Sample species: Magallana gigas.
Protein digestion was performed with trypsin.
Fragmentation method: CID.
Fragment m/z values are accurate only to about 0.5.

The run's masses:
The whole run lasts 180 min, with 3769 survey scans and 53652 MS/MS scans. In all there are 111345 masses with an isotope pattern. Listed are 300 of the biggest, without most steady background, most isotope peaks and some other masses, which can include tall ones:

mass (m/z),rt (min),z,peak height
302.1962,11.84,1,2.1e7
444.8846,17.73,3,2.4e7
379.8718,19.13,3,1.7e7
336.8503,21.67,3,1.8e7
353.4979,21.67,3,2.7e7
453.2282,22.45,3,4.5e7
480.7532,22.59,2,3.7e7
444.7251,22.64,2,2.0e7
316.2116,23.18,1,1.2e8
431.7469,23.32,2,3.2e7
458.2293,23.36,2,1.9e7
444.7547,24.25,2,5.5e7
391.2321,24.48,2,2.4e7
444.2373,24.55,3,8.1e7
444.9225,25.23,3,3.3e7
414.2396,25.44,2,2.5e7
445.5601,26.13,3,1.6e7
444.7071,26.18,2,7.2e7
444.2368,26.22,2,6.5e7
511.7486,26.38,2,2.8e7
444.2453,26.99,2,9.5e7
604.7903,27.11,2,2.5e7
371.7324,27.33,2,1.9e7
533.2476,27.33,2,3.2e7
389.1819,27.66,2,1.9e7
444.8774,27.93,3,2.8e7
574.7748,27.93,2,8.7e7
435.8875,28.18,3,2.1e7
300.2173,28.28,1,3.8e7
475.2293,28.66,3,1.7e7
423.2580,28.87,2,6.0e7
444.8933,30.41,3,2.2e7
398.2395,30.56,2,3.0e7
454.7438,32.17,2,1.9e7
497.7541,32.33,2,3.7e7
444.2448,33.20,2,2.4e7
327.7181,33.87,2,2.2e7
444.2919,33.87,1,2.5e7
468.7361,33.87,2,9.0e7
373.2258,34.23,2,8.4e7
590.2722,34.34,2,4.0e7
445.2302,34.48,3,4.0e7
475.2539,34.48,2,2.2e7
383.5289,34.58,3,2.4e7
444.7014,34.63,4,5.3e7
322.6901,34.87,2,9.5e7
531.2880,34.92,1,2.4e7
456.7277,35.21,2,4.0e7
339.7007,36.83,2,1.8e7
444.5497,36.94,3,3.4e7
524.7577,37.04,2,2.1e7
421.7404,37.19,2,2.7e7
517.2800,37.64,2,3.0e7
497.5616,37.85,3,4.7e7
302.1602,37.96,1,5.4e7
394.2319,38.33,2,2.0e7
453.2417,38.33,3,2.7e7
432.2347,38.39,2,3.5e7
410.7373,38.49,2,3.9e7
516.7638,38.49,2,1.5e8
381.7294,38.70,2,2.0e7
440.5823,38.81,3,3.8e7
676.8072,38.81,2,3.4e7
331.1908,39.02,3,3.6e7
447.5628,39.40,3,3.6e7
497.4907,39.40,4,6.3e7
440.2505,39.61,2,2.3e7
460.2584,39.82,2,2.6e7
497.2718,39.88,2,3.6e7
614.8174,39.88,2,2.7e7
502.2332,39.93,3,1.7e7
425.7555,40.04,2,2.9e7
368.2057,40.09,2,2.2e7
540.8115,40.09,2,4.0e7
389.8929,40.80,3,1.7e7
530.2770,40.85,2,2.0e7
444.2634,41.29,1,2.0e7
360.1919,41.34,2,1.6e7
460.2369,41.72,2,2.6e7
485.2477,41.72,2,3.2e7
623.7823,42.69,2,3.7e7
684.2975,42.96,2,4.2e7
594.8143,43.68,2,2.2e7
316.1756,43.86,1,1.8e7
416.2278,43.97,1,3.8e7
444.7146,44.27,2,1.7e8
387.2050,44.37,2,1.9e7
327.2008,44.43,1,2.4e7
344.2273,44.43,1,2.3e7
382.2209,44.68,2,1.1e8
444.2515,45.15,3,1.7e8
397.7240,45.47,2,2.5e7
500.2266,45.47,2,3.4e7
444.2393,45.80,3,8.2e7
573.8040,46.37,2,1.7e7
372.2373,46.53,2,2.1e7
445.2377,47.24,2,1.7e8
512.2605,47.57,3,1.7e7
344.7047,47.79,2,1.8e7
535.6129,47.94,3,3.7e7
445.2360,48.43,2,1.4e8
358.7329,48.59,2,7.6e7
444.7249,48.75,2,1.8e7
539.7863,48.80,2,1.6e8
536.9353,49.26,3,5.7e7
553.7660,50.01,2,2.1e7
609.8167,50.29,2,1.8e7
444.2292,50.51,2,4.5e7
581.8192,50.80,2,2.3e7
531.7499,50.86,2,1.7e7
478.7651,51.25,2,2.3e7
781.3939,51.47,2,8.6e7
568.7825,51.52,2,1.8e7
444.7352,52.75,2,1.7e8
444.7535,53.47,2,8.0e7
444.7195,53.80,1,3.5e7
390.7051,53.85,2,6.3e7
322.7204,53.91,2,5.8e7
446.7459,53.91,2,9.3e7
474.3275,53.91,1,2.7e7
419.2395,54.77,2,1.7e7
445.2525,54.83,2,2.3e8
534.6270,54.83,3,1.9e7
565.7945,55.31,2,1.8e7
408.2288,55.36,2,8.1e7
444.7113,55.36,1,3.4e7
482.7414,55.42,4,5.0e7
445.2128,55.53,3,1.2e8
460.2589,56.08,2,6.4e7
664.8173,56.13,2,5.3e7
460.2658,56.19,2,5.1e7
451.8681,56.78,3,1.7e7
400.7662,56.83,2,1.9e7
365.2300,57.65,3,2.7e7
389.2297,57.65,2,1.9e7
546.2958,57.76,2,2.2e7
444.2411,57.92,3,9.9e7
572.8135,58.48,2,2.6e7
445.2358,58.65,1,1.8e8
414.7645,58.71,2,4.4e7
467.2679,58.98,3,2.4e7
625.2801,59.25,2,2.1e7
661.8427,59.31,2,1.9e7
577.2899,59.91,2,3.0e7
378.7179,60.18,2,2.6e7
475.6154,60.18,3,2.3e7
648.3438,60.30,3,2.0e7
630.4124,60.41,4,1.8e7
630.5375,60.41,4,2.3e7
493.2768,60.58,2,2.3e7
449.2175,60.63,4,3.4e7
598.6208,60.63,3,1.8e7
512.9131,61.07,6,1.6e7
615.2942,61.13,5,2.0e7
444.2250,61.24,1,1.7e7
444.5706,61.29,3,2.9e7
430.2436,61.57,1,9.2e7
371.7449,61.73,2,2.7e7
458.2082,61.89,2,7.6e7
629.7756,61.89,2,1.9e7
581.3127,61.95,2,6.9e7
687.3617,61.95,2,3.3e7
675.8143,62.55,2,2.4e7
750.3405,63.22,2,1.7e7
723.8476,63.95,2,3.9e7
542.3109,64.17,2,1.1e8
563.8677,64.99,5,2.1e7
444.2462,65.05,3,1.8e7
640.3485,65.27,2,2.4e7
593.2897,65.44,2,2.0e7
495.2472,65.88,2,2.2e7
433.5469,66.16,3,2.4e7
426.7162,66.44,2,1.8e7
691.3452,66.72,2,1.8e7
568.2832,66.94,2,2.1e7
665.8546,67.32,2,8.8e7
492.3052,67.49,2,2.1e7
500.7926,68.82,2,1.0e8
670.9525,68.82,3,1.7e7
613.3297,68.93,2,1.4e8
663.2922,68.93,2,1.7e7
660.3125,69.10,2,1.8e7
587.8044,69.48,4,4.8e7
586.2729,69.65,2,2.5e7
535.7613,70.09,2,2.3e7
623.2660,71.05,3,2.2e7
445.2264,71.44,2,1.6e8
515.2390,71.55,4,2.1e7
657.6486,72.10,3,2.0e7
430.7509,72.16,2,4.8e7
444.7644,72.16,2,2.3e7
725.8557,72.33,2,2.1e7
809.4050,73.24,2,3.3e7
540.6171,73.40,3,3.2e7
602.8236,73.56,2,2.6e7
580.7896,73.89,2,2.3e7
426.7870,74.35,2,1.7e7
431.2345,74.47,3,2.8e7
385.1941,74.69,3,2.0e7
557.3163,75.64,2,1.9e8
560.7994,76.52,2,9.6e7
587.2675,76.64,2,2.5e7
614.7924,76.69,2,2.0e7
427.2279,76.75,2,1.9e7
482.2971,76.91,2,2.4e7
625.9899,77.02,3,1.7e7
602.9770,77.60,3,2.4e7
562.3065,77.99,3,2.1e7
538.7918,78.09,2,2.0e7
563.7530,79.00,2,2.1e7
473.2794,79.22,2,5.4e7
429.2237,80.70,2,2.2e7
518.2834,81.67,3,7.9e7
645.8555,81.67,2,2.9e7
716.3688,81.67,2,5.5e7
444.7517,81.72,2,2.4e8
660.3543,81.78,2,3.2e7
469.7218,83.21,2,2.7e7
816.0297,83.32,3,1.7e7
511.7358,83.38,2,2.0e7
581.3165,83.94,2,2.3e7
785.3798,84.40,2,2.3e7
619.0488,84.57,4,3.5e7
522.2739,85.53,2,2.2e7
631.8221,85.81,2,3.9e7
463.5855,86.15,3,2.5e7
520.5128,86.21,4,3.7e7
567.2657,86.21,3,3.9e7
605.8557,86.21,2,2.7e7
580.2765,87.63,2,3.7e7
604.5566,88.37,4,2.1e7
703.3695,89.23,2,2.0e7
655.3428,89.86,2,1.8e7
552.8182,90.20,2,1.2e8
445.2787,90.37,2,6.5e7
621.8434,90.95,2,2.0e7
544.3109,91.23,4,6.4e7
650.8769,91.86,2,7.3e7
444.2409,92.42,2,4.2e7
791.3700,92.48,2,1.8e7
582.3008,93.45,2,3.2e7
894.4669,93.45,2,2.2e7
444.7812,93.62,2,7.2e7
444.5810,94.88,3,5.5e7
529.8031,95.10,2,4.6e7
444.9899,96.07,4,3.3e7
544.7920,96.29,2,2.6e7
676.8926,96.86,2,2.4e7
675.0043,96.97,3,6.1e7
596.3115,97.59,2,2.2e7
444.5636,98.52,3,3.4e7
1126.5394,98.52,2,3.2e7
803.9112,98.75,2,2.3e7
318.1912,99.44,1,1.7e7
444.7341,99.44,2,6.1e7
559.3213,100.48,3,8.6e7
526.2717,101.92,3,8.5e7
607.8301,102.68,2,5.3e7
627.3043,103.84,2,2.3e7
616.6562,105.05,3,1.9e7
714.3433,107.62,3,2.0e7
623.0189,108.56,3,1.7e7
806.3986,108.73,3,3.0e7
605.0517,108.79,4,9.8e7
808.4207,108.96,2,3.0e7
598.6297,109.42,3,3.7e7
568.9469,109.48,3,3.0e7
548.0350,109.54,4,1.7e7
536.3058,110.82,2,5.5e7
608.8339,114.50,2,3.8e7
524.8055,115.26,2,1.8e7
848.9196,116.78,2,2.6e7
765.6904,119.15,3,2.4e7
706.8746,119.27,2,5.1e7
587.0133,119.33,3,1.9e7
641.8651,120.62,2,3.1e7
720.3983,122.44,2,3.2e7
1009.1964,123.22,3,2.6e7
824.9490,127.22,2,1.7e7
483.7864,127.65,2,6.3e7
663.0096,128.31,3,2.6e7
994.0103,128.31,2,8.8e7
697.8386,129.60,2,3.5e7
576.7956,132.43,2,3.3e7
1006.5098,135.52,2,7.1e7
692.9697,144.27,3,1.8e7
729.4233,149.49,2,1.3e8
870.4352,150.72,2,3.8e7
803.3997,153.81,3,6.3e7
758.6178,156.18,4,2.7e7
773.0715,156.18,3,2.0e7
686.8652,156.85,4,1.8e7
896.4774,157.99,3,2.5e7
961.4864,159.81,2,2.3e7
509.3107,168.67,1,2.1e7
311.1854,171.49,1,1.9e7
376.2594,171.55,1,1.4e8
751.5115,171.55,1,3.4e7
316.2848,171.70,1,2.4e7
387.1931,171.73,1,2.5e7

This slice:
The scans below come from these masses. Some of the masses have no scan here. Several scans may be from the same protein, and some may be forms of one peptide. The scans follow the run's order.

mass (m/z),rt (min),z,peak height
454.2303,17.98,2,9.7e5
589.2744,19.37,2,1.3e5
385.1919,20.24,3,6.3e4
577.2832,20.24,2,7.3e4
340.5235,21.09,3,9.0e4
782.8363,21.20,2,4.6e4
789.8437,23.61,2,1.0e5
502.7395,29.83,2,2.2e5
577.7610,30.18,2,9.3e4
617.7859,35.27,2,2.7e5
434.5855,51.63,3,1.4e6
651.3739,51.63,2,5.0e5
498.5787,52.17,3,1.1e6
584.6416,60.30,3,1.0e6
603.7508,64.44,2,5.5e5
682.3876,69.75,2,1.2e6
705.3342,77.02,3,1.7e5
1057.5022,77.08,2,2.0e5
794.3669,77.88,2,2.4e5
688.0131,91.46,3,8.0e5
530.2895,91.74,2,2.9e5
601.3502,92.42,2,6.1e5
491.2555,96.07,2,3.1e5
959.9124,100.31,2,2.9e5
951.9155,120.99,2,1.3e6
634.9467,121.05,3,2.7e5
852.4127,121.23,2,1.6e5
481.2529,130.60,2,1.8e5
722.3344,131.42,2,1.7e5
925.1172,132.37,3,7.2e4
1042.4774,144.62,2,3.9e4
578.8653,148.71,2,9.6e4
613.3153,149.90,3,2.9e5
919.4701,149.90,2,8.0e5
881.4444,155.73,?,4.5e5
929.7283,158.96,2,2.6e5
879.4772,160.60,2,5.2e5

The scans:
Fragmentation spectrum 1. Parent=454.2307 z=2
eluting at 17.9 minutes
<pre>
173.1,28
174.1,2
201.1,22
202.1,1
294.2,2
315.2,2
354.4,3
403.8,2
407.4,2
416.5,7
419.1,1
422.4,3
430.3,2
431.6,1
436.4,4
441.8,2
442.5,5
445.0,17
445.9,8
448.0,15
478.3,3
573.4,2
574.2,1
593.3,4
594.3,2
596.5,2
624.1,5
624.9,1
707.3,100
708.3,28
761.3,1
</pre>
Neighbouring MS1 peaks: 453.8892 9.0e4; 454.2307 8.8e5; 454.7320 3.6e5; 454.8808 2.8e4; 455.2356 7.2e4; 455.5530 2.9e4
Marked peaks:
173.1  a2
201.1  b2
315.2  b3
354.4  y6(2+)
445.0  prec-H2O(2+)
478.3  y4
593.3  y5
594.3  y5 isotope
707.3  y6
708.3  y6 isotope
Suggested sequence: TVNDAIM(+15.99)K
Match confidence: 0.99

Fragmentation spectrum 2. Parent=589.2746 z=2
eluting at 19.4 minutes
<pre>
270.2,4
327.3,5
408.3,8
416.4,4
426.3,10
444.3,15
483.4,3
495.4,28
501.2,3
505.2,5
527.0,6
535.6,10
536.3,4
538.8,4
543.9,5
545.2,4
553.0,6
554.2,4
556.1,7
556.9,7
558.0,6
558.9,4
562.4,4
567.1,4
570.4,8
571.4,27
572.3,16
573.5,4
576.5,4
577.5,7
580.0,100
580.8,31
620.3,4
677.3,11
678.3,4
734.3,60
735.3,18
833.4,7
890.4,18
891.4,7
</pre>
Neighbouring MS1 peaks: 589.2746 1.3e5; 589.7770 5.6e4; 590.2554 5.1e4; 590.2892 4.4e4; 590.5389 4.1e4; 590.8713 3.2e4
Marked peaks:
270.2  b3-H2O
426.3  b5-H2O
444.3  b5
483.4  b6-H2O
495.4  y11(2+)
501.2  b6
505.2  y5
580.0  prec-H2O(2+)
620.3  y6
677.3  y7
678.3  y7 isotope
734.3  y8
735.3  y8 isotope
833.4  y9
890.4  y10
891.4  y10 isotope
Suggested sequence: STVGVGGDGEGSR
Match confidence: 0.99

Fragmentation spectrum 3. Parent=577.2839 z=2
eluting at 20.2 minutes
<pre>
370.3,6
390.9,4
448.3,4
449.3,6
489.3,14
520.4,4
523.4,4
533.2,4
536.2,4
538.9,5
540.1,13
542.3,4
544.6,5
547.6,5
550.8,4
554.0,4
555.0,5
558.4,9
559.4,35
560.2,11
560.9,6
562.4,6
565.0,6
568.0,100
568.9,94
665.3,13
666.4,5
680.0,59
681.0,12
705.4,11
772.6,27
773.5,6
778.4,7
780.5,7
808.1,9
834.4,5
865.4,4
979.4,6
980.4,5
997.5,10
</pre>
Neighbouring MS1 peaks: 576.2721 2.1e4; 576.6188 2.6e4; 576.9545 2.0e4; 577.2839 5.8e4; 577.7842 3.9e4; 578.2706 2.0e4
Marked peaks:
449.3  b3
489.3  y4
536.2  b4
568.0  prec-H2O(2+)
665.3  b5
666.4  b5 isotope
705.4  y6
778.4  b6
834.4  y7
865.4  b7
997.5  y8
Suggested sequence: RYESELSNR
Match confidence: 0.99

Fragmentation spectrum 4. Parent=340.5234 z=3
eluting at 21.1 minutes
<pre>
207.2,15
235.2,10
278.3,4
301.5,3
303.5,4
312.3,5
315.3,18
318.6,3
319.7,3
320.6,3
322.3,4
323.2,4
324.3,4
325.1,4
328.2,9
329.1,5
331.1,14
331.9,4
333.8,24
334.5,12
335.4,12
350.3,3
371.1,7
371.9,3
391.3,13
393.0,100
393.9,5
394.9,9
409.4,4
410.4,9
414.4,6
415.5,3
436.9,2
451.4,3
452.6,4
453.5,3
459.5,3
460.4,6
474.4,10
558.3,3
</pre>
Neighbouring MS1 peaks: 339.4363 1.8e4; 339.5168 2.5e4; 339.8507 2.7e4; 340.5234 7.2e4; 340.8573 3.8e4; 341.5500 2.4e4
Marked peaks:
278.3  y2
315.3  b6(2+)
391.3  y3
558.3  b5
Suggested sequence: KTVNDAIMK
Match confidence: 0.90

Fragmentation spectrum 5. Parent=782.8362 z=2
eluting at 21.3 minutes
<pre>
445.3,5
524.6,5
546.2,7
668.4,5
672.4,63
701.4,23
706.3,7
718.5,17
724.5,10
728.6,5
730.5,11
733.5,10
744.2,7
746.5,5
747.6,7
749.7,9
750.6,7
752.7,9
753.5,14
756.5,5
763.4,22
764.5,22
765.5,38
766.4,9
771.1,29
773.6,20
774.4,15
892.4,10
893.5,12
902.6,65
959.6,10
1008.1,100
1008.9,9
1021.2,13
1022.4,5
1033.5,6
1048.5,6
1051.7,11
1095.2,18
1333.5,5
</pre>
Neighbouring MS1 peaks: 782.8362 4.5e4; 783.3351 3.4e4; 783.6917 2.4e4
Marked peaks:
445.3  y4
546.2  y5
706.3  y6
724.5  y13-H2O(2+)
733.5  y13(2+)
763.4  y7
773.6  prec-H2O(2+)
892.4  y8
1021.2  y9
1022.4  y9 isotope
1333.5  b12
Suggested sequence: VSNNEEEGC(+57.02)TNVGR
Match confidence: 0.90

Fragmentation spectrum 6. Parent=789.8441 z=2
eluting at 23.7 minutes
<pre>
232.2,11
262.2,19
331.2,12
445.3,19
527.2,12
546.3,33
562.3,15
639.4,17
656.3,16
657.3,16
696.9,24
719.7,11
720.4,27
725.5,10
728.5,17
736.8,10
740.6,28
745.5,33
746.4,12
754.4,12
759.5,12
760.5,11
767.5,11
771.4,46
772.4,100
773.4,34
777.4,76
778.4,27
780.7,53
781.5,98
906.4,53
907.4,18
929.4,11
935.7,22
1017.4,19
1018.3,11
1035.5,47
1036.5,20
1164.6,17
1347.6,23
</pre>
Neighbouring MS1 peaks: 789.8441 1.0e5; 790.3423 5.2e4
Compared with scan 5, this peptide measures about 14.02 Da heavier. Recurring here: that scan's y4 and y5. Shifted by that mass: that scan's b12 to 1347.6, y6 to 720.4, y7 to 777.4, y8 to 906.4, y9 to 1035.5.
Marked peaks:
232.2  y2
331.2  y3
445.3  y4
527.2  b5-NH3
546.3  y5
656.3  b6-NH3
696.9  y12(2+)
720.4  y6
740.6  y13(2+)
777.4  y7
778.4  y7 isotope
780.7  prec-H2O(2+)
906.4  y8
907.4  y8 isotope
1017.4  y9-H2O
1018.3  y9-H2O isotope
1035.5  y9
1036.5  y9 isotope
1164.6  y10
1347.6  b12
Suggested sequence: VSNNEEEGC(+71.04)TNVGR
Match confidence: 0.90

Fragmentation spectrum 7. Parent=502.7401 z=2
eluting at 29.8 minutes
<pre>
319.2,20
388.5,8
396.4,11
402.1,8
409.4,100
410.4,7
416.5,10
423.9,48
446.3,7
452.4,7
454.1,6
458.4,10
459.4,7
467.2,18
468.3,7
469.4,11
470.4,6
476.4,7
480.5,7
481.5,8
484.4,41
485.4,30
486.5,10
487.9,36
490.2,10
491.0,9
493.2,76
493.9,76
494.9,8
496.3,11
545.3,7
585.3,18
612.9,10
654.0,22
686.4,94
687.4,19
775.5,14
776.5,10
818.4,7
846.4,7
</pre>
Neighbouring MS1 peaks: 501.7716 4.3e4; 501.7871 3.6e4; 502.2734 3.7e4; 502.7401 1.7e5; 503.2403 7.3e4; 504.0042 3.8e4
Marked peaks:
319.2  b3
416.5  b4
423.9  y7(2+)
452.4  y8(2+)
545.3  b5
686.4  y6
687.4  y6 isotope
846.4  y7
Suggested sequence: TGC(+57.02)PEDVVK
Match confidence: 0.65
Could also be: other (0.35)

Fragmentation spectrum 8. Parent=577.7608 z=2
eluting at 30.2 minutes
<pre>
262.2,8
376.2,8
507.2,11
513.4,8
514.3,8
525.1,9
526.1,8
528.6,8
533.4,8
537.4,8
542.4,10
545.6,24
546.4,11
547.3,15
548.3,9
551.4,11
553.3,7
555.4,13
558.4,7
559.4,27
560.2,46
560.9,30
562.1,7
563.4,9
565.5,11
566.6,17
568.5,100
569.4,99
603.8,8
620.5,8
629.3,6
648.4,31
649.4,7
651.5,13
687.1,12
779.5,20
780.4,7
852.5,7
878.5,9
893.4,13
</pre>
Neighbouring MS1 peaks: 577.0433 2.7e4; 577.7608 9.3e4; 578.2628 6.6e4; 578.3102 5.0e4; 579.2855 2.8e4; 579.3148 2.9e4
Marked peaks:
262.2  b2
376.2  b3
507.2  b4
547.3  y5
568.5  prec-H2O(2+)
648.4  y6
649.4  y6 isotope
779.5  y7
780.4  y7 isotope
893.4  y8
Suggested sequence: M(+15.99)NNMTSDVVK
Match confidence: 0.90

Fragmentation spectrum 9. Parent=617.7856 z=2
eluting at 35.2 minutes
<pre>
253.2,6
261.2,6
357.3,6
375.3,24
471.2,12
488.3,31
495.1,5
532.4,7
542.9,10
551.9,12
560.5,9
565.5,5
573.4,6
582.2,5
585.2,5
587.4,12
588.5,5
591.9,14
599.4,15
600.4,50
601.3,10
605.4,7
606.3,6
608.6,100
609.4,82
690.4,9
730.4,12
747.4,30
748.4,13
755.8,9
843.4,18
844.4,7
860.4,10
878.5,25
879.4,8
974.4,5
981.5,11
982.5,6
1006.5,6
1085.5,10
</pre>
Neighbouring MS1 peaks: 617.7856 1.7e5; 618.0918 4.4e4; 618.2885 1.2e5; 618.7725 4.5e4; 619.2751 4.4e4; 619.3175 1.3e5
Marked peaks:
261.2  y2
375.3  y3
471.2  b5-NH3 or y4-NH3
488.3  y4
532.4  y9(2+)
587.4  y5
588.5  y5 isotope
608.6  prec-H2O(2+)
730.4  y6-NH3 or b7-NH3
747.4  y6
748.4  y6 isotope
843.4  b8-NH3
844.4  b8-NH3 isotope
860.4  b8
878.5  y7
879.4  y7 isotope
974.4  b9
1006.5  y8
Suggested sequence: NGGQMC(+57.02)VLNNK
Match confidence: 0.99

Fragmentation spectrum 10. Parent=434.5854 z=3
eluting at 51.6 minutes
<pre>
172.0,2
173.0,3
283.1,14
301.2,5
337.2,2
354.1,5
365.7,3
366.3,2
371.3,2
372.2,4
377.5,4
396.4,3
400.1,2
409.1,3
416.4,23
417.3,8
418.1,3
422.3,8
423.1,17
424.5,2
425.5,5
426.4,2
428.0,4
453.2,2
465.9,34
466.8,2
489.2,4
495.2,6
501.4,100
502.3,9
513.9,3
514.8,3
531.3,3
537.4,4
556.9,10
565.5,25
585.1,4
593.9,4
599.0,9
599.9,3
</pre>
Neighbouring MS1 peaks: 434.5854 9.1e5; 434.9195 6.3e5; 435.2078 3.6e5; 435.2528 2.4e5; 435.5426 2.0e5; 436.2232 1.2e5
Marked peaks:
173.0  b2
416.4  y8(2+) or b9(2+)
565.5  y11(2+)
593.9  y12(2+)
Suggested sequence: DGVAKTASTKVPK
Match confidence: 0.90

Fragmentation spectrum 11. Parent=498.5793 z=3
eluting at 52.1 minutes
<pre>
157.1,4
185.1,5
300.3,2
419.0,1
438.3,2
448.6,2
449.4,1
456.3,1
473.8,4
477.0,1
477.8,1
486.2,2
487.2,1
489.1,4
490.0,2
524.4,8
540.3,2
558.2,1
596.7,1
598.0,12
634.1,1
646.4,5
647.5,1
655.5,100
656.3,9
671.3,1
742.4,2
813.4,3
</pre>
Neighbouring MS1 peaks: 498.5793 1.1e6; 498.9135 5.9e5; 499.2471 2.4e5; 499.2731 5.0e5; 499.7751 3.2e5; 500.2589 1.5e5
Marked peaks:
185.1  b2
300.3  b3
473.8  y8(2+)
489.1  y4
524.4  y9(2+)
598.0  y10(2+)
646.4  y11-H2O(2+)
655.5  y11(2+)
Suggested sequence: AIDFTAEQEN(+0.98)AKR
Match confidence: 0.85
Could also be: AIDFTAEQ(+0.98)ENAKR (0.10)

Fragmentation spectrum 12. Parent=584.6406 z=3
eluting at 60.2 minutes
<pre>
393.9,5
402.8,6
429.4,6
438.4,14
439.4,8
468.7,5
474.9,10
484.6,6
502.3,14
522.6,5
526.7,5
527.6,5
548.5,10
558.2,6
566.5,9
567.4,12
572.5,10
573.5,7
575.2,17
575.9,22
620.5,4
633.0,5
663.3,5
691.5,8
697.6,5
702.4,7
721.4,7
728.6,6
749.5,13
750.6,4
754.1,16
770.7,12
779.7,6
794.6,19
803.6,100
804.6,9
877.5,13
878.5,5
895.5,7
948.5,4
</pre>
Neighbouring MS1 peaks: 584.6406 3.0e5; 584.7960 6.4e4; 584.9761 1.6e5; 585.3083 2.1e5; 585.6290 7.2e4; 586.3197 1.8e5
Marked peaks:
402.8  b9(2+)
438.4  b10(2+)
474.9  y8(2+)
502.3  b11(2+)
572.5  y5-NH3
633.0  b13(2+)
691.5  b8
697.6  b14(2+)
749.5  y6
750.6  y6 isotope
754.1  b15(2+)
770.7  y15-H2O(2+)
779.7  y15(2+)
794.6  b16-H2O(2+)
803.6  b16(2+)
877.5  y7
878.5  y7 isotope
948.5  y8
Suggested sequence: GHPIGATGLAQC(+57.02)TELVK
Match confidence: 0.99

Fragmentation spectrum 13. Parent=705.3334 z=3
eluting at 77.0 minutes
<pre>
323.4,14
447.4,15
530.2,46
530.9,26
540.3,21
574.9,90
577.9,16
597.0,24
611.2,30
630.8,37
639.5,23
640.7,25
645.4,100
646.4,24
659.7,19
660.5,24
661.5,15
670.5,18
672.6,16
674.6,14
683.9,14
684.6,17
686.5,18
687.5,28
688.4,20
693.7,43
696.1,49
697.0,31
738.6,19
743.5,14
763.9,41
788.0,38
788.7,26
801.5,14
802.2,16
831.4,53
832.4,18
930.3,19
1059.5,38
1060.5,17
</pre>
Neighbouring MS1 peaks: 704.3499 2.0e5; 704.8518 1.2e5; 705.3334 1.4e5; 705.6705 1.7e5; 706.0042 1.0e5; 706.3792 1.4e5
Marked peaks:
323.4  y6(2+)
447.4  y4
540.3  b5
577.9  y10(2+)
639.5  b6
645.4  y6
646.4  y6 isotope
659.7  y11(2+)
738.6  y13(2+)
788.0  y14(2+)
831.4  y8
832.4  y8 isotope
Suggested sequence: QIQAVVASYC(+57.02)YGEPTSGQR
Match confidence: 0.90

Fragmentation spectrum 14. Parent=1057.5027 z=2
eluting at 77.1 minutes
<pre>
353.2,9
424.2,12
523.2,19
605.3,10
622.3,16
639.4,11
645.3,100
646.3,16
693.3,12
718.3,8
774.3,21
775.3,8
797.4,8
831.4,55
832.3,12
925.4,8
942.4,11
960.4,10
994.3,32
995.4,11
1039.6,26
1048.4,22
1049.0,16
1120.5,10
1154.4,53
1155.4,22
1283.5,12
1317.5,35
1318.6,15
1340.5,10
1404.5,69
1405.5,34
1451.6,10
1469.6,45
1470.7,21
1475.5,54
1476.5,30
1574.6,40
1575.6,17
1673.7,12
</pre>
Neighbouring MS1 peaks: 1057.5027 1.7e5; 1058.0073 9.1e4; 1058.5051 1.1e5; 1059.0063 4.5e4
Same neutral mass as scan 13, at another charge and at about the same time. Recurring here: scan 13's b6, y6 and y8.
Marked peaks:
353.2  b3-NH3
424.2  b4-NH3
523.2  b5-NH3
622.3  b6-NH3
639.4  b6
645.3  y6
646.3  y6 isotope
693.3  b7-NH3
774.3  y7
775.3  y7 isotope
797.4  b8
831.4  y8
832.3  y8 isotope
942.4  b9-H2O
960.4  b9
994.3  y9
995.4  y9 isotope
1048.4  prec-H2O(2+)
1120.5  b10
1154.4  y10
1155.4  y10 isotope
1283.5  b11
1317.5  y11
1318.6  y11 isotope
1340.5  b12
1404.5  y12
1405.5  y12 isotope
1451.6  b13-H2O
1469.6  b13
1470.7  b13 isotope
1475.5  y13
1476.5  y13 isotope
1574.6  y14
1575.6  y14 isotope
1673.7  y15
Suggested sequence: QIQAVVASYC(+57.02)YGEPTSGQR
Match confidence: 0.99

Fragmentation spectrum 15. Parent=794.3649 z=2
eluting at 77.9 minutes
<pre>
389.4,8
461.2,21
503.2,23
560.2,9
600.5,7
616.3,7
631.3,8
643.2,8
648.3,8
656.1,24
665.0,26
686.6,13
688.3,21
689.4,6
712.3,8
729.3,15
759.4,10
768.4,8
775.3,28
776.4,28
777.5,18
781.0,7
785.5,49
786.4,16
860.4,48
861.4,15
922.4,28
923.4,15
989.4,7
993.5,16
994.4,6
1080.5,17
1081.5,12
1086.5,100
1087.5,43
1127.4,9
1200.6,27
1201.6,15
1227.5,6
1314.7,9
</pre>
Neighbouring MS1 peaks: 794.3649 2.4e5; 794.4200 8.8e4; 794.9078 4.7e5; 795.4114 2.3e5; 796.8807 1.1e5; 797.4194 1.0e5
Marked peaks:
461.2  y4
560.2  y5
631.3  y6
648.3  b7-H2O
686.6  y14(2+)
688.3  y7
689.4  y7 isotope
775.3  y8
785.5  prec-H2O(2+)
922.4  y9
923.4  y9 isotope
993.5  y10
994.4  y10 isotope
1080.5  y11
1081.5  y11 isotope
1127.4  b12
1227.5  y12
1314.7  y13
Suggested sequence: SEGSFSAFSGAVGQEK
Match confidence: 0.99

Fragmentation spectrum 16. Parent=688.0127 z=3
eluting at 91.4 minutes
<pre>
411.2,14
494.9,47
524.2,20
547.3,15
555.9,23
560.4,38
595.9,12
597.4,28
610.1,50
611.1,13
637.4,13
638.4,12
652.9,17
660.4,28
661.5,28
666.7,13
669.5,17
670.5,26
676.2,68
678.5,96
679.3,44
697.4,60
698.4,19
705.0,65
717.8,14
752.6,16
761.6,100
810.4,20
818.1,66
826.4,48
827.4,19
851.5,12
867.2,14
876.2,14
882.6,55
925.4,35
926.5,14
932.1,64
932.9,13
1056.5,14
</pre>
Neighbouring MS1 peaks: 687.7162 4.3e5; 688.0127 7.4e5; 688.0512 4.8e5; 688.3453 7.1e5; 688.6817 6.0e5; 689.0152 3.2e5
Marked peaks:
411.2  b4-NH3
494.9  b9-H2O(2+)
524.2  b5-NH3
560.4  b10-H2O(2+)
597.4  y11(2+)
610.1  y6
611.1  y6 isotope
637.4  b6-NH3
660.4  b12-H2O(2+)
669.5  b12(2+)
705.0  y13(2+)
717.8  b13-H2O(2+)
761.6  y14(2+)
818.1  y15(2+)
826.4  y8
827.4  y8 isotope
851.5  b8-H2O
882.6  y16(2+)
925.4  y9
926.5  y9 isotope
932.1  y17(2+)
1056.5  y10
Suggested sequence: QAVEIISQHMVTDTGASFK
Match confidence: 0.99

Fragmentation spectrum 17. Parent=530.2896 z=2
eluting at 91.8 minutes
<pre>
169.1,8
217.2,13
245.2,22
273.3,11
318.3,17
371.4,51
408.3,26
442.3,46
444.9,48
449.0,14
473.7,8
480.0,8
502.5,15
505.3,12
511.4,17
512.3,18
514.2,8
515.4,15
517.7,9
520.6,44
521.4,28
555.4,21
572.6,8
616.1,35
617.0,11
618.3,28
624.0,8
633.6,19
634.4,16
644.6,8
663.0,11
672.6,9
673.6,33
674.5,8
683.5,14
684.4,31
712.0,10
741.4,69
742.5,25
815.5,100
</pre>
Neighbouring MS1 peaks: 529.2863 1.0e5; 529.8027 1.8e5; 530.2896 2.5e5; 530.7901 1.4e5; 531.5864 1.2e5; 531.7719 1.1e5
Marked peaks:
217.2  a2
245.2  b2
408.3  y7(2+)
442.3  y4
473.7  y8(2+)
505.3  b4
555.4  y5
618.3  b5
684.4  y6
815.5  y7
Suggested sequence: LMMELPAVR
Match confidence: 0.99

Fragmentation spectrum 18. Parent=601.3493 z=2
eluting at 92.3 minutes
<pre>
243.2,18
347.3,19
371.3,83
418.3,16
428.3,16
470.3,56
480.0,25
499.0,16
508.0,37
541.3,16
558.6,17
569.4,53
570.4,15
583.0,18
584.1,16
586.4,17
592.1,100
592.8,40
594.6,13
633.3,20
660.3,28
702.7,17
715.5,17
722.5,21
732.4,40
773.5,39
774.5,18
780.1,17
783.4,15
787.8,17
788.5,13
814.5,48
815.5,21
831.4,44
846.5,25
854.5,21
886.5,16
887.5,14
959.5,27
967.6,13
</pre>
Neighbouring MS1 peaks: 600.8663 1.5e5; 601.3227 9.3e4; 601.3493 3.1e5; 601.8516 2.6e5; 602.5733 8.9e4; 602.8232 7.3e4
Marked peaks:
243.2  b2
371.3  y3
470.3  y4
569.4  y5
570.4  y5 isotope
592.1  prec-H2O(2+)
633.3  b5
715.5  y6-NH3 or b6-NH3
732.4  y6
814.5  b7-NH3
815.5  b7-NH3 isotope
831.4  b7
846.5  y7
959.5  y8
Suggested sequence: LELNYVVPVR
Match confidence: 0.99

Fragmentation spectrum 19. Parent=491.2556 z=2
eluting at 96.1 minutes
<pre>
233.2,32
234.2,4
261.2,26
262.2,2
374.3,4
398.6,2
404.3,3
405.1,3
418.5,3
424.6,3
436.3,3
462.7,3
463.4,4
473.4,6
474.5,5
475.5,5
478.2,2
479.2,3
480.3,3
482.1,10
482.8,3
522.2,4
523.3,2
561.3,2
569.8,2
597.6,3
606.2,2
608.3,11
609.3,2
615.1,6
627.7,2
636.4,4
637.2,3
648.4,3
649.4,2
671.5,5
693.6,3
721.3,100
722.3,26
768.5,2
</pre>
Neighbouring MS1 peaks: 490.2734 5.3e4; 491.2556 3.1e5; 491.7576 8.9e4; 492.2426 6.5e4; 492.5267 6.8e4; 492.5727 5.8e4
Marked peaks:
233.2  a2
261.2  y2 or b2
482.1  prec-H2O(2+)
608.3  y5 or b5
721.3  y6 or b6
Suggested sequence: MEIYALNK
Match confidence: 0.35
Could also be: other (0.65)

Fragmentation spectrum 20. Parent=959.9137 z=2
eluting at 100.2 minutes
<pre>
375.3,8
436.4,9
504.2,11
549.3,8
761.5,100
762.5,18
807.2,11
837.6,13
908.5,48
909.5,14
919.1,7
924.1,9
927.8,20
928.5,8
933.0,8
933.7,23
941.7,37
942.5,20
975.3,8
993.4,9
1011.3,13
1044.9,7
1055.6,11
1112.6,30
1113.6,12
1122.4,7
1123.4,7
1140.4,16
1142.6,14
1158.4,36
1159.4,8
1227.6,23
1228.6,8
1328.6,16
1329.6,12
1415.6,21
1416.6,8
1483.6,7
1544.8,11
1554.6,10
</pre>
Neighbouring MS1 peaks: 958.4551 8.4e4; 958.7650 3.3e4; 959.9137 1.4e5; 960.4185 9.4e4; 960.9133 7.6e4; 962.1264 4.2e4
Marked peaks:
375.3  b3
436.4  y4
504.2  b4
549.3  y5
761.5  y7
762.5  y7 isotope
807.2  b7
837.6  y15(2+)
908.5  y8
909.5  y8 isotope
993.4  b9-H2O
1011.3  b9
1055.6  y9
1112.6  y10
1113.6  y10 isotope
1140.4  b10-H2O
1158.4  b10
1159.4  b10 isotope
1227.6  y11
1228.6  y11 isotope
1328.6  y12
1329.6  y12 isotope
1415.6  y13
1416.6  y13 isotope
1483.6  b13
1544.8  y14
1554.6  b14
Suggested sequence: C(+71.04)AEESTDGFM(+15.99)PDLAFAK
Match confidence: 0.70
Could also be: other (0.30)

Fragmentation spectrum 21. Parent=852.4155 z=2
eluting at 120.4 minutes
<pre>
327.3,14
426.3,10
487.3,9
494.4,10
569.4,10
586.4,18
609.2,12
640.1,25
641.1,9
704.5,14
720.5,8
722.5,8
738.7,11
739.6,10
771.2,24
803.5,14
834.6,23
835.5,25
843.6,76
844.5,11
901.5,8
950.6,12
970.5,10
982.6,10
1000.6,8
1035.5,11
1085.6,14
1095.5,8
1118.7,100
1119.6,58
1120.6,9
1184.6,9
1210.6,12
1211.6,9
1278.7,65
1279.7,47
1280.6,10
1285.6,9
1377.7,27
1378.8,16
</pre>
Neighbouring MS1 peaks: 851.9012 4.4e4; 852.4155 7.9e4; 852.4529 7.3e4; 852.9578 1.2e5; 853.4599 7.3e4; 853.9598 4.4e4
Marked peaks:
494.4  y4
609.2  y5
722.5  y13(2+)
771.2  y14(2+)
843.6  prec-H2O(2+)
970.5  y8
1085.6  y9
1095.5  b10
1184.6  y10
1210.6  b11
1211.6  b11 isotope
1285.6  y11
Suggested sequence: YPGTTVDDFVDIAYK
Match confidence: 0.99

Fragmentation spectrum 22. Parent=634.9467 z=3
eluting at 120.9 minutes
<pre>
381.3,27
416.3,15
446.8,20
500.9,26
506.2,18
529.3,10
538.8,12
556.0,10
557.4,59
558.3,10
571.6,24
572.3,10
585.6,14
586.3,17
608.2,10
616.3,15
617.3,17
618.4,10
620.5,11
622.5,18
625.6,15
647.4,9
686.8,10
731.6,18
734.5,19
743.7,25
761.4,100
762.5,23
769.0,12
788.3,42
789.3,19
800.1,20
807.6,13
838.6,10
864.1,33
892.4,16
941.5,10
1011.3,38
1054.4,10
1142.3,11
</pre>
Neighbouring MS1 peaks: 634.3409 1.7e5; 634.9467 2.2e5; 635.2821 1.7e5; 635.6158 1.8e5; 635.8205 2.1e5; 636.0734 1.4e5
Marked peaks:
381.3  y7(2+)
446.8  y8(2+)
506.2  b9(2+)
571.6  b10(2+)
620.5  b11(2+)
734.5  b13(2+)
761.4  y7
762.5  y7 isotope
864.1  b8
892.4  y8
1011.3  b9
1142.3  b10
Suggested sequence: C(+71.04)AEESTDGFMPDLAFAK
Match confidence: 0.35
Could also be: other (0.65)

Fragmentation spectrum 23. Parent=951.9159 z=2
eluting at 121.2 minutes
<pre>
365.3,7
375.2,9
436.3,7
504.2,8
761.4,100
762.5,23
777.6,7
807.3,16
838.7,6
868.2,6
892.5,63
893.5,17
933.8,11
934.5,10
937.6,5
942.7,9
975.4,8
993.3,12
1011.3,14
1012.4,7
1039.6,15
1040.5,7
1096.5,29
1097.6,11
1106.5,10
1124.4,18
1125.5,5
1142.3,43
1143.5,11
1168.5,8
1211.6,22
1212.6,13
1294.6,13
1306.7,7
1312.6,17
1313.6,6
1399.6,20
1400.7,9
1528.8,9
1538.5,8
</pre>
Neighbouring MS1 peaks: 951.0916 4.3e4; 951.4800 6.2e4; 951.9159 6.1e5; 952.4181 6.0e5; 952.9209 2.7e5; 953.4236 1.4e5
Marked peaks:
365.3  y3
375.2  b3
436.3  y4
504.2  b4
761.4  y7
762.5  y7 isotope
807.3  b7
892.5  y8
893.5  y8 isotope
942.7  prec-H2O(2+)
993.3  b9-H2O
1011.3  b9
1012.4  b9 isotope
1039.6  y9
1040.5  y9 isotope
1096.5  y10
1097.6  y10 isotope
1124.4  b10-H2O
1125.5  b10-H2O isotope
1142.3  b10
1143.5  b10 isotope
1211.6  y11
1212.6  y11 isotope
1294.6  y12-H2O
1312.6  y12
1313.6  y12 isotope
1399.6  y13
1400.7  y13 isotope
1528.8  y14
1538.5  b14
Suggested sequence: C(+71.04)AEESTDGFMPDLAFAK
Match confidence: 0.70
Could also be: other (0.30)

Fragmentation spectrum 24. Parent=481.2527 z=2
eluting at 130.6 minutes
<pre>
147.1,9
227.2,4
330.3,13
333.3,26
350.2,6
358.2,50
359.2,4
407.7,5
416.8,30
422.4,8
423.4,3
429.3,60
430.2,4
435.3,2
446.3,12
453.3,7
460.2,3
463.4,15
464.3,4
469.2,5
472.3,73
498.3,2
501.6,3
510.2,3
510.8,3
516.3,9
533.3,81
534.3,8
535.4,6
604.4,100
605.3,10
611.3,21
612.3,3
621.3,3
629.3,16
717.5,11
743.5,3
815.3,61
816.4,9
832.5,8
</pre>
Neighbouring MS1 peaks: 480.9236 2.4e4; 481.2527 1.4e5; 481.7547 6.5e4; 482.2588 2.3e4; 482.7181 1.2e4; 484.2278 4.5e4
Marked peaks:
147.1  y1
227.2  b2-H2O
330.3  a3
333.3  y2
358.2  b3
416.8  y7(2+)
429.3  b4
430.2  b4 isotope
446.3  y3
472.3  prec-H2O(2+)
498.3  b5-H2O
516.3  b5
533.3  y4
534.3  y4 isotope
604.4  y5
605.3  y5 isotope
611.3  b6-H2O
629.3  b6
717.5  y6
815.3  b7
816.4  b7 isotope
832.5  y7
Suggested sequence: (+42.01)-SDLASLWK
Match confidence: 0.99

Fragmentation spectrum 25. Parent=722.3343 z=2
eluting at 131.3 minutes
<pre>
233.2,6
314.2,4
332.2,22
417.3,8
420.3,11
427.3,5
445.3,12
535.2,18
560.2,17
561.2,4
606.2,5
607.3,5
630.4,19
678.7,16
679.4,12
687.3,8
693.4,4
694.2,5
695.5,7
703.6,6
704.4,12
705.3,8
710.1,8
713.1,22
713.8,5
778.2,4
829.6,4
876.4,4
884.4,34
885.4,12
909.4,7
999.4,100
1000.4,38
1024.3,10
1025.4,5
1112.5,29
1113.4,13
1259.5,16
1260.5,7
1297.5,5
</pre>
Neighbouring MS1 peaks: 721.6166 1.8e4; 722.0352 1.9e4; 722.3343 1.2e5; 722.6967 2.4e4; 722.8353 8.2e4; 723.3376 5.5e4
Marked peaks:
314.2  b3-H2O
332.2  b3
417.3  a4
420.3  y3
427.3  b4-H2O
445.3  b4
535.2  y4
560.2  b5
561.2  b5 isotope
630.4  y9(2+)
678.7  y10(2+)
713.1  prec-H2O(2+)
884.4  y6
885.4  y6 isotope
909.4  b7
999.4  y7
1000.4  y7 isotope
1024.3  b8
1025.4  b8 isotope
1112.5  y8
1113.4  y8 isotope
1259.5  y9
1260.5  y9 isotope
1297.5  b10
Suggested sequence: SPFIDYWDC(+57.02)LK
Match confidence: 0.99

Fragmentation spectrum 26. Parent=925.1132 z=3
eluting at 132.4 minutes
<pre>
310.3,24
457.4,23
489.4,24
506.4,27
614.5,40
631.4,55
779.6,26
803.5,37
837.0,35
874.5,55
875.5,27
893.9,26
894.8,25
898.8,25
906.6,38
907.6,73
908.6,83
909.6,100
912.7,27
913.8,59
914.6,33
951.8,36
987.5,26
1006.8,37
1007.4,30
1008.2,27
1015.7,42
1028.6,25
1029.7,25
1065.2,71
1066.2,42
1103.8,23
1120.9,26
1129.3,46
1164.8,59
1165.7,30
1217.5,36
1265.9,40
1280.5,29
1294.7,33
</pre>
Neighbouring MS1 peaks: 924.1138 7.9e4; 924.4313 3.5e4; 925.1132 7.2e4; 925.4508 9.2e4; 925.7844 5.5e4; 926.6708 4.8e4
Marked peaks:
489.4  y4
779.6  y14(2+)
803.5  y7
874.5  y8
875.5  y8 isotope
893.9  b16(2+)
951.8  y17(2+)
987.5  y9
1015.7  y18(2+)
1065.2  y19(2+)
1129.3  y20(2+)
1164.8  y21(2+)
1217.5  y11
1265.9  y23(2+)
Suggested sequence: WGSDAQVQNDDVLKDDIANSISNLR
Match confidence: 0.99

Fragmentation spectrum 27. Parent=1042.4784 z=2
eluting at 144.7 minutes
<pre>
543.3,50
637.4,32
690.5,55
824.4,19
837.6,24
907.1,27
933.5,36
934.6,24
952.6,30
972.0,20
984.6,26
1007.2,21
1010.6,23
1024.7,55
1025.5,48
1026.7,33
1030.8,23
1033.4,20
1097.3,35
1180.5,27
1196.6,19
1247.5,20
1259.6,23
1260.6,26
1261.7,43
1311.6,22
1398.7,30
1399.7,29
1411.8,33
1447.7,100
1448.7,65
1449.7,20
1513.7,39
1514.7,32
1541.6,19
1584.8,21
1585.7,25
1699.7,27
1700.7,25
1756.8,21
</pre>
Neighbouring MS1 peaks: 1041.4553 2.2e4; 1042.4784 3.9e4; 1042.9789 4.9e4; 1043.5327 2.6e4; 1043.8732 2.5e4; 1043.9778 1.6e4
Marked peaks:
543.3  y5
690.5  y6
837.6  y7
907.1  y16(2+)
952.6  y8
1007.2  y18(2+)
1033.4  prec-H2O(2+)
1196.6  y10
1247.5  b12
1311.6  y11
1398.7  y12
1399.7  y12 isotope
1513.7  y13
1514.7  y13 isotope
1541.6  b14
1584.8  y14
1585.7  y14 isotope
1699.7  y15
1700.7  y15 isotope
Suggested sequence: ASLLDADSDDEDFFLTGPR
Match confidence: 0.99

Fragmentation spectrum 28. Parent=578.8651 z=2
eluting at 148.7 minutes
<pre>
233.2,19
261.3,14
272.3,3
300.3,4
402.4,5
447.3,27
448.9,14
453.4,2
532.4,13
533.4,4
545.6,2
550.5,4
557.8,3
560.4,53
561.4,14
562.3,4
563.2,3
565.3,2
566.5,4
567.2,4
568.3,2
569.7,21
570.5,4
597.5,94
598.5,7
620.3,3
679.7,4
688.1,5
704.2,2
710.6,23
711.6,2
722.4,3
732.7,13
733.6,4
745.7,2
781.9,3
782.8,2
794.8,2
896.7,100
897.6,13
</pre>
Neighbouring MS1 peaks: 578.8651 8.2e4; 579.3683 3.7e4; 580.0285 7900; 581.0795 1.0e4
Marked peaks:
233.2  a2
261.3  b2
447.3  b3
448.9  y7(2+)
532.4  a4
560.4  b4
561.4  b4 isotope
597.5  y5
598.5  y5 isotope
710.6  y6
711.6  y6 isotope
896.7  y7
897.6  y7 isotope
Suggested sequence: FIWIPVLLR
Match confidence: 0.90

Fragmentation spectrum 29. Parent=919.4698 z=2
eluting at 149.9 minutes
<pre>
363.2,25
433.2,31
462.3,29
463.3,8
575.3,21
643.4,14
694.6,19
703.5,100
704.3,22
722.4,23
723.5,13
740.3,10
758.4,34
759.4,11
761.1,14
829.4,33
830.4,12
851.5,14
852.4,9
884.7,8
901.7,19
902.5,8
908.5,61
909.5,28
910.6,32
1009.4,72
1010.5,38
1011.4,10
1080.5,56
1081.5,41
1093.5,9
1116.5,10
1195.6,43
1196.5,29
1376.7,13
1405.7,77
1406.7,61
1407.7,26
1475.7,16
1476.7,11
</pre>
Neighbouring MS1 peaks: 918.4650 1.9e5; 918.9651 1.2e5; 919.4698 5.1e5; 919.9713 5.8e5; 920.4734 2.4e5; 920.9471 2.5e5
Marked peaks:
363.2  y3
433.2  b4
462.3  y4
463.3  y4 isotope
575.3  y5
643.4  b6
694.6  y13-H2O(2+)
703.5  y13(2+)
722.4  y6
723.5  y6 isotope
740.3  b7-H2O
758.4  b7
759.4  b7 isotope
761.1  y14(2+)
829.4  b8
830.4  b8 isotope
851.5  y7
852.4  y7 isotope
908.5  y8
909.5  y8 isotope
910.6  prec-H2O(2+)
1009.4  y9
1010.5  y9 isotope
1080.5  y10
1081.5  y10 isotope
1116.5  b11
1195.6  y11
1196.5  y11 isotope
1376.7  b13
1405.7  y13
1406.7  y13 isotope
1475.7  b14
1476.7  b14 isotope
Suggested sequence: LGFDPLDATGEFIVSTR
Match confidence: 0.99

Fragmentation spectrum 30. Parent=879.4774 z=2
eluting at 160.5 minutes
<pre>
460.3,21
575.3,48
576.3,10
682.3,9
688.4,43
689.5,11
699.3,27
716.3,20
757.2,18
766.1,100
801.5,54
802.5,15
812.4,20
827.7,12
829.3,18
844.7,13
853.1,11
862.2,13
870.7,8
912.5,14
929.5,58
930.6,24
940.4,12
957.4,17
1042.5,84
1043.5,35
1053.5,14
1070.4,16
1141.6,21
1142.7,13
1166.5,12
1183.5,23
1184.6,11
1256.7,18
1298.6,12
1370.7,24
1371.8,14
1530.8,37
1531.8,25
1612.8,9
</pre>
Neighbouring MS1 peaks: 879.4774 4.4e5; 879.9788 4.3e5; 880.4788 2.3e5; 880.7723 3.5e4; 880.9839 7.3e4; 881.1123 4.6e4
Marked peaks:
460.3  b4
575.3  b5
576.3  b5 isotope
682.3  y6-NH3
688.4  b6
689.5  b6 isotope
699.3  y6
757.2  b7-H2O
827.7  y7
870.7  prec-H2O(2+)
1042.5  b9-NH3
1043.5  b9-NH3 isotope
1070.4  y9
1183.5  y10
1184.6  y10 isotope
1298.6  y11
Suggested sequence: C(+57.02)DLADLSRKPDIVKK
Match confidence: 0.60
Could also be: other (0.40)

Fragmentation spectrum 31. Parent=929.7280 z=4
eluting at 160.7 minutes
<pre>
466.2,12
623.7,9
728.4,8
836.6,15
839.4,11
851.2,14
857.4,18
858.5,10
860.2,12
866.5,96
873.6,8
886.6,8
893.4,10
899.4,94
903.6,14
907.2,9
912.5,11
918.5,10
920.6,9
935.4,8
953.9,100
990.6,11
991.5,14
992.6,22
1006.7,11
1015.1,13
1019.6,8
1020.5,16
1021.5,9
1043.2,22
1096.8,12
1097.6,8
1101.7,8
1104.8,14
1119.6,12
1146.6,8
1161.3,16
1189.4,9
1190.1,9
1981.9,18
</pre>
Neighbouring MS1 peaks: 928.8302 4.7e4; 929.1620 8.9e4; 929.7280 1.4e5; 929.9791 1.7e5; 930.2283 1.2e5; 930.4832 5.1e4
Marked peaks: none
Suggested sequence: no peptide assigned

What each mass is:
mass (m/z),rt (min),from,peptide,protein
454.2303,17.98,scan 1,TVNDAIM(+15.99)K,Uncharacterized protein (K1QE43)
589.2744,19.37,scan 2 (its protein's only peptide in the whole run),STVGVGGDGEGSR,Alpha/beta hydrolase fold-3 domain-containing protein (A0A8W8I4E8) (rests on one peptide)
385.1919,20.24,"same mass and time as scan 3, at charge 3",RYESELSNR,Glutathione S-transferase omega (A0A8W8K0E5)
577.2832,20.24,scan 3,RYESELSNR,Glutathione S-transferase omega (A0A8W8K0E5)
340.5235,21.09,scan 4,KTVNDAIMK,Uncharacterized protein (K1QE43)
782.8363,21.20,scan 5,VSNNEEEGC(+57.02)TNVGR,TauD/TfdA-like domain-containing protein (A0A8W8KGJ8)
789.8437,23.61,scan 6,VSNNEEEGC(+71.04)TNVGR,TauD/TfdA-like domain-containing protein (A0A8W8KGJ8)
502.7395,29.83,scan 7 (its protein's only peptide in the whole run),TGC(+57.02)PEDVVK (uncertain),"Lysosome-associated membrane glycoprotein 5 (A0A8W8KJ23), if the peptide is right (rests on one peptide)"
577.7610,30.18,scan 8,M(+15.99)NNMTSDVVK,Non-specific lipid-transfer protein (A0A8W8IYP1)
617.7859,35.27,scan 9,NGGQMC(+57.02)VLNNK,Non-specific lipid-transfer protein (A0A8W8IYP1)
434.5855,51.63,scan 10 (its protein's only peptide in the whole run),DGVAKTASTKVPK,C-type lectin domain-containing protein (A0A8W8J6B7) (rests on one peptide)
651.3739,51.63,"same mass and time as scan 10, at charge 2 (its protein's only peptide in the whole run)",DGVAKTASTKVPK,C-type lectin domain-containing protein (A0A8W8J6B7) (rests on one peptide)
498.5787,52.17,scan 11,AIDFTAEQEN(+0.98)AKR (site uncertain),Uncharacterized protein (K1QE43)
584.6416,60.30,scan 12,GHPIGATGLAQC(+57.02)TELVK,Non-specific lipid-transfer protein (A0A8W8IYP1)
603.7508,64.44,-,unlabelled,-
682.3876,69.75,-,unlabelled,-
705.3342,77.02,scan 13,QIQAVVASYC(+57.02)YGEPTSGQR,Non-specific lipid-transfer protein (A0A8W8IYP1)
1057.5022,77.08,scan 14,QIQAVVASYC(+57.02)YGEPTSGQR,Non-specific lipid-transfer protein (A0A8W8IYP1)
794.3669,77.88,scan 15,SEGSFSAFSGAVGQEK,ubiquitinyl hydrolase 1 (A0A8W8NKK7)
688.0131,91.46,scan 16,QAVEIISQHMVTDTGASFK,Non-specific lipid-transfer protein (A0A8W8IYP1)
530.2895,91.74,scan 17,LMMELPAVR,Glutathione S-transferase omega (A0A8W8K0E5)
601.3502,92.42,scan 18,LELNYVVPVR,Bacterial surface antigen (D15) domain-containing protein (A0A8W8MW13)
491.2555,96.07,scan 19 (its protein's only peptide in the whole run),MEIYALNK (only a guess),"Small vasohibin-binding protein (K1RB68), if the peptide is right (rests on one peptide)"
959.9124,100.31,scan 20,C(+71.04)AEESTDGFM(+15.99)PDLAFAK (uncertain),"Uncharacterized protein (K1QE43), if the peptide is right"
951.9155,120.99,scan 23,C(+71.04)AEESTDGFMPDLAFAK (uncertain),"Uncharacterized protein (K1QE43), if the peptide is right"
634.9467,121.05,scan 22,C(+71.04)AEESTDGFMPDLAFAK (only a guess),"Uncharacterized protein (K1QE43), if the peptide is right"
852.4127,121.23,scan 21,YPGTTVDDFVDIAYK,Non-specific lipid-transfer protein (A0A8W8IYP1)
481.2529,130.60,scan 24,(+42.01)-SDLASLWK,a variant or close relative of Arginine kinase (A0A8W8JJL1)
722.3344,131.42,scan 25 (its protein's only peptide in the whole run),SPFIDYWDC(+57.02)LK,Fibrinogen C-terminal domain-containing protein (A0A8W8KYG4) (rests on one peptide)
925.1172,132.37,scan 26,WGSDAQVQNDDVLKDDIANSISNLR,MIEAP domain-containing protein (K1RLL7)
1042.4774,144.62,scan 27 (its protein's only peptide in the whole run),ASLLDADSDDEDFFLTGPR,V-SNARE coiled-coil homology domain-containing protein (A0A8W8L6X7) (rests on one peptide)
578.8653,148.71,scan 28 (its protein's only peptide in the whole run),FIWIPVLLR,Equilibrative nucleoside transporter 3 (A0A8W8IL64) (rests on one peptide)
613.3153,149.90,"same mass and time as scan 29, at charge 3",LGFDPLDATGEFIVSTR,Arginine kinase (A0A8W8JJL1)
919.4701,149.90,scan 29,LGFDPLDATGEFIVSTR,Arginine kinase (A0A8W8JJL1)
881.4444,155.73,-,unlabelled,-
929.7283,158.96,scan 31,unlabelled,-
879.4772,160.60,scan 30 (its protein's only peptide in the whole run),C(+57.02)DLADLSRKPDIVKK (uncertain),"Mitochondrial GTPase 1 (K1Q2U1), if the peptide is right (rests on one peptide)"

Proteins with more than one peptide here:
- Scans 1, 4 and 11: 3 peptides of Uncharacterized protein (CGI_10010434, K1QE43, Magallana gigas). These scans cover residues 131-139 and 142-154 of its 163 residues. Scans 20, 22 and 23 may belong here too.
- Scans 3 and 17: 2 peptides of Glutathione S-transferase omega (A0A8W8K0E5, Magallana gigas). These scans cover residues 177-185 and 234-242 of its 270 residues.
- Scans 8, 9, 12, 13, 14, 16 and 21: 6 peptides of Non-specific lipid-transfer protein (A0A8W8IYP1, Magallana gigas). These scans cover residues 54-72, 157-166, 179-193, 256-274, 346-356 and 369-385 of its 430 residues.
- Scans 24 and 29: 2 peptides of Arginine kinase (A0A8W8JJL1, Magallana gigas) or of its close relatives.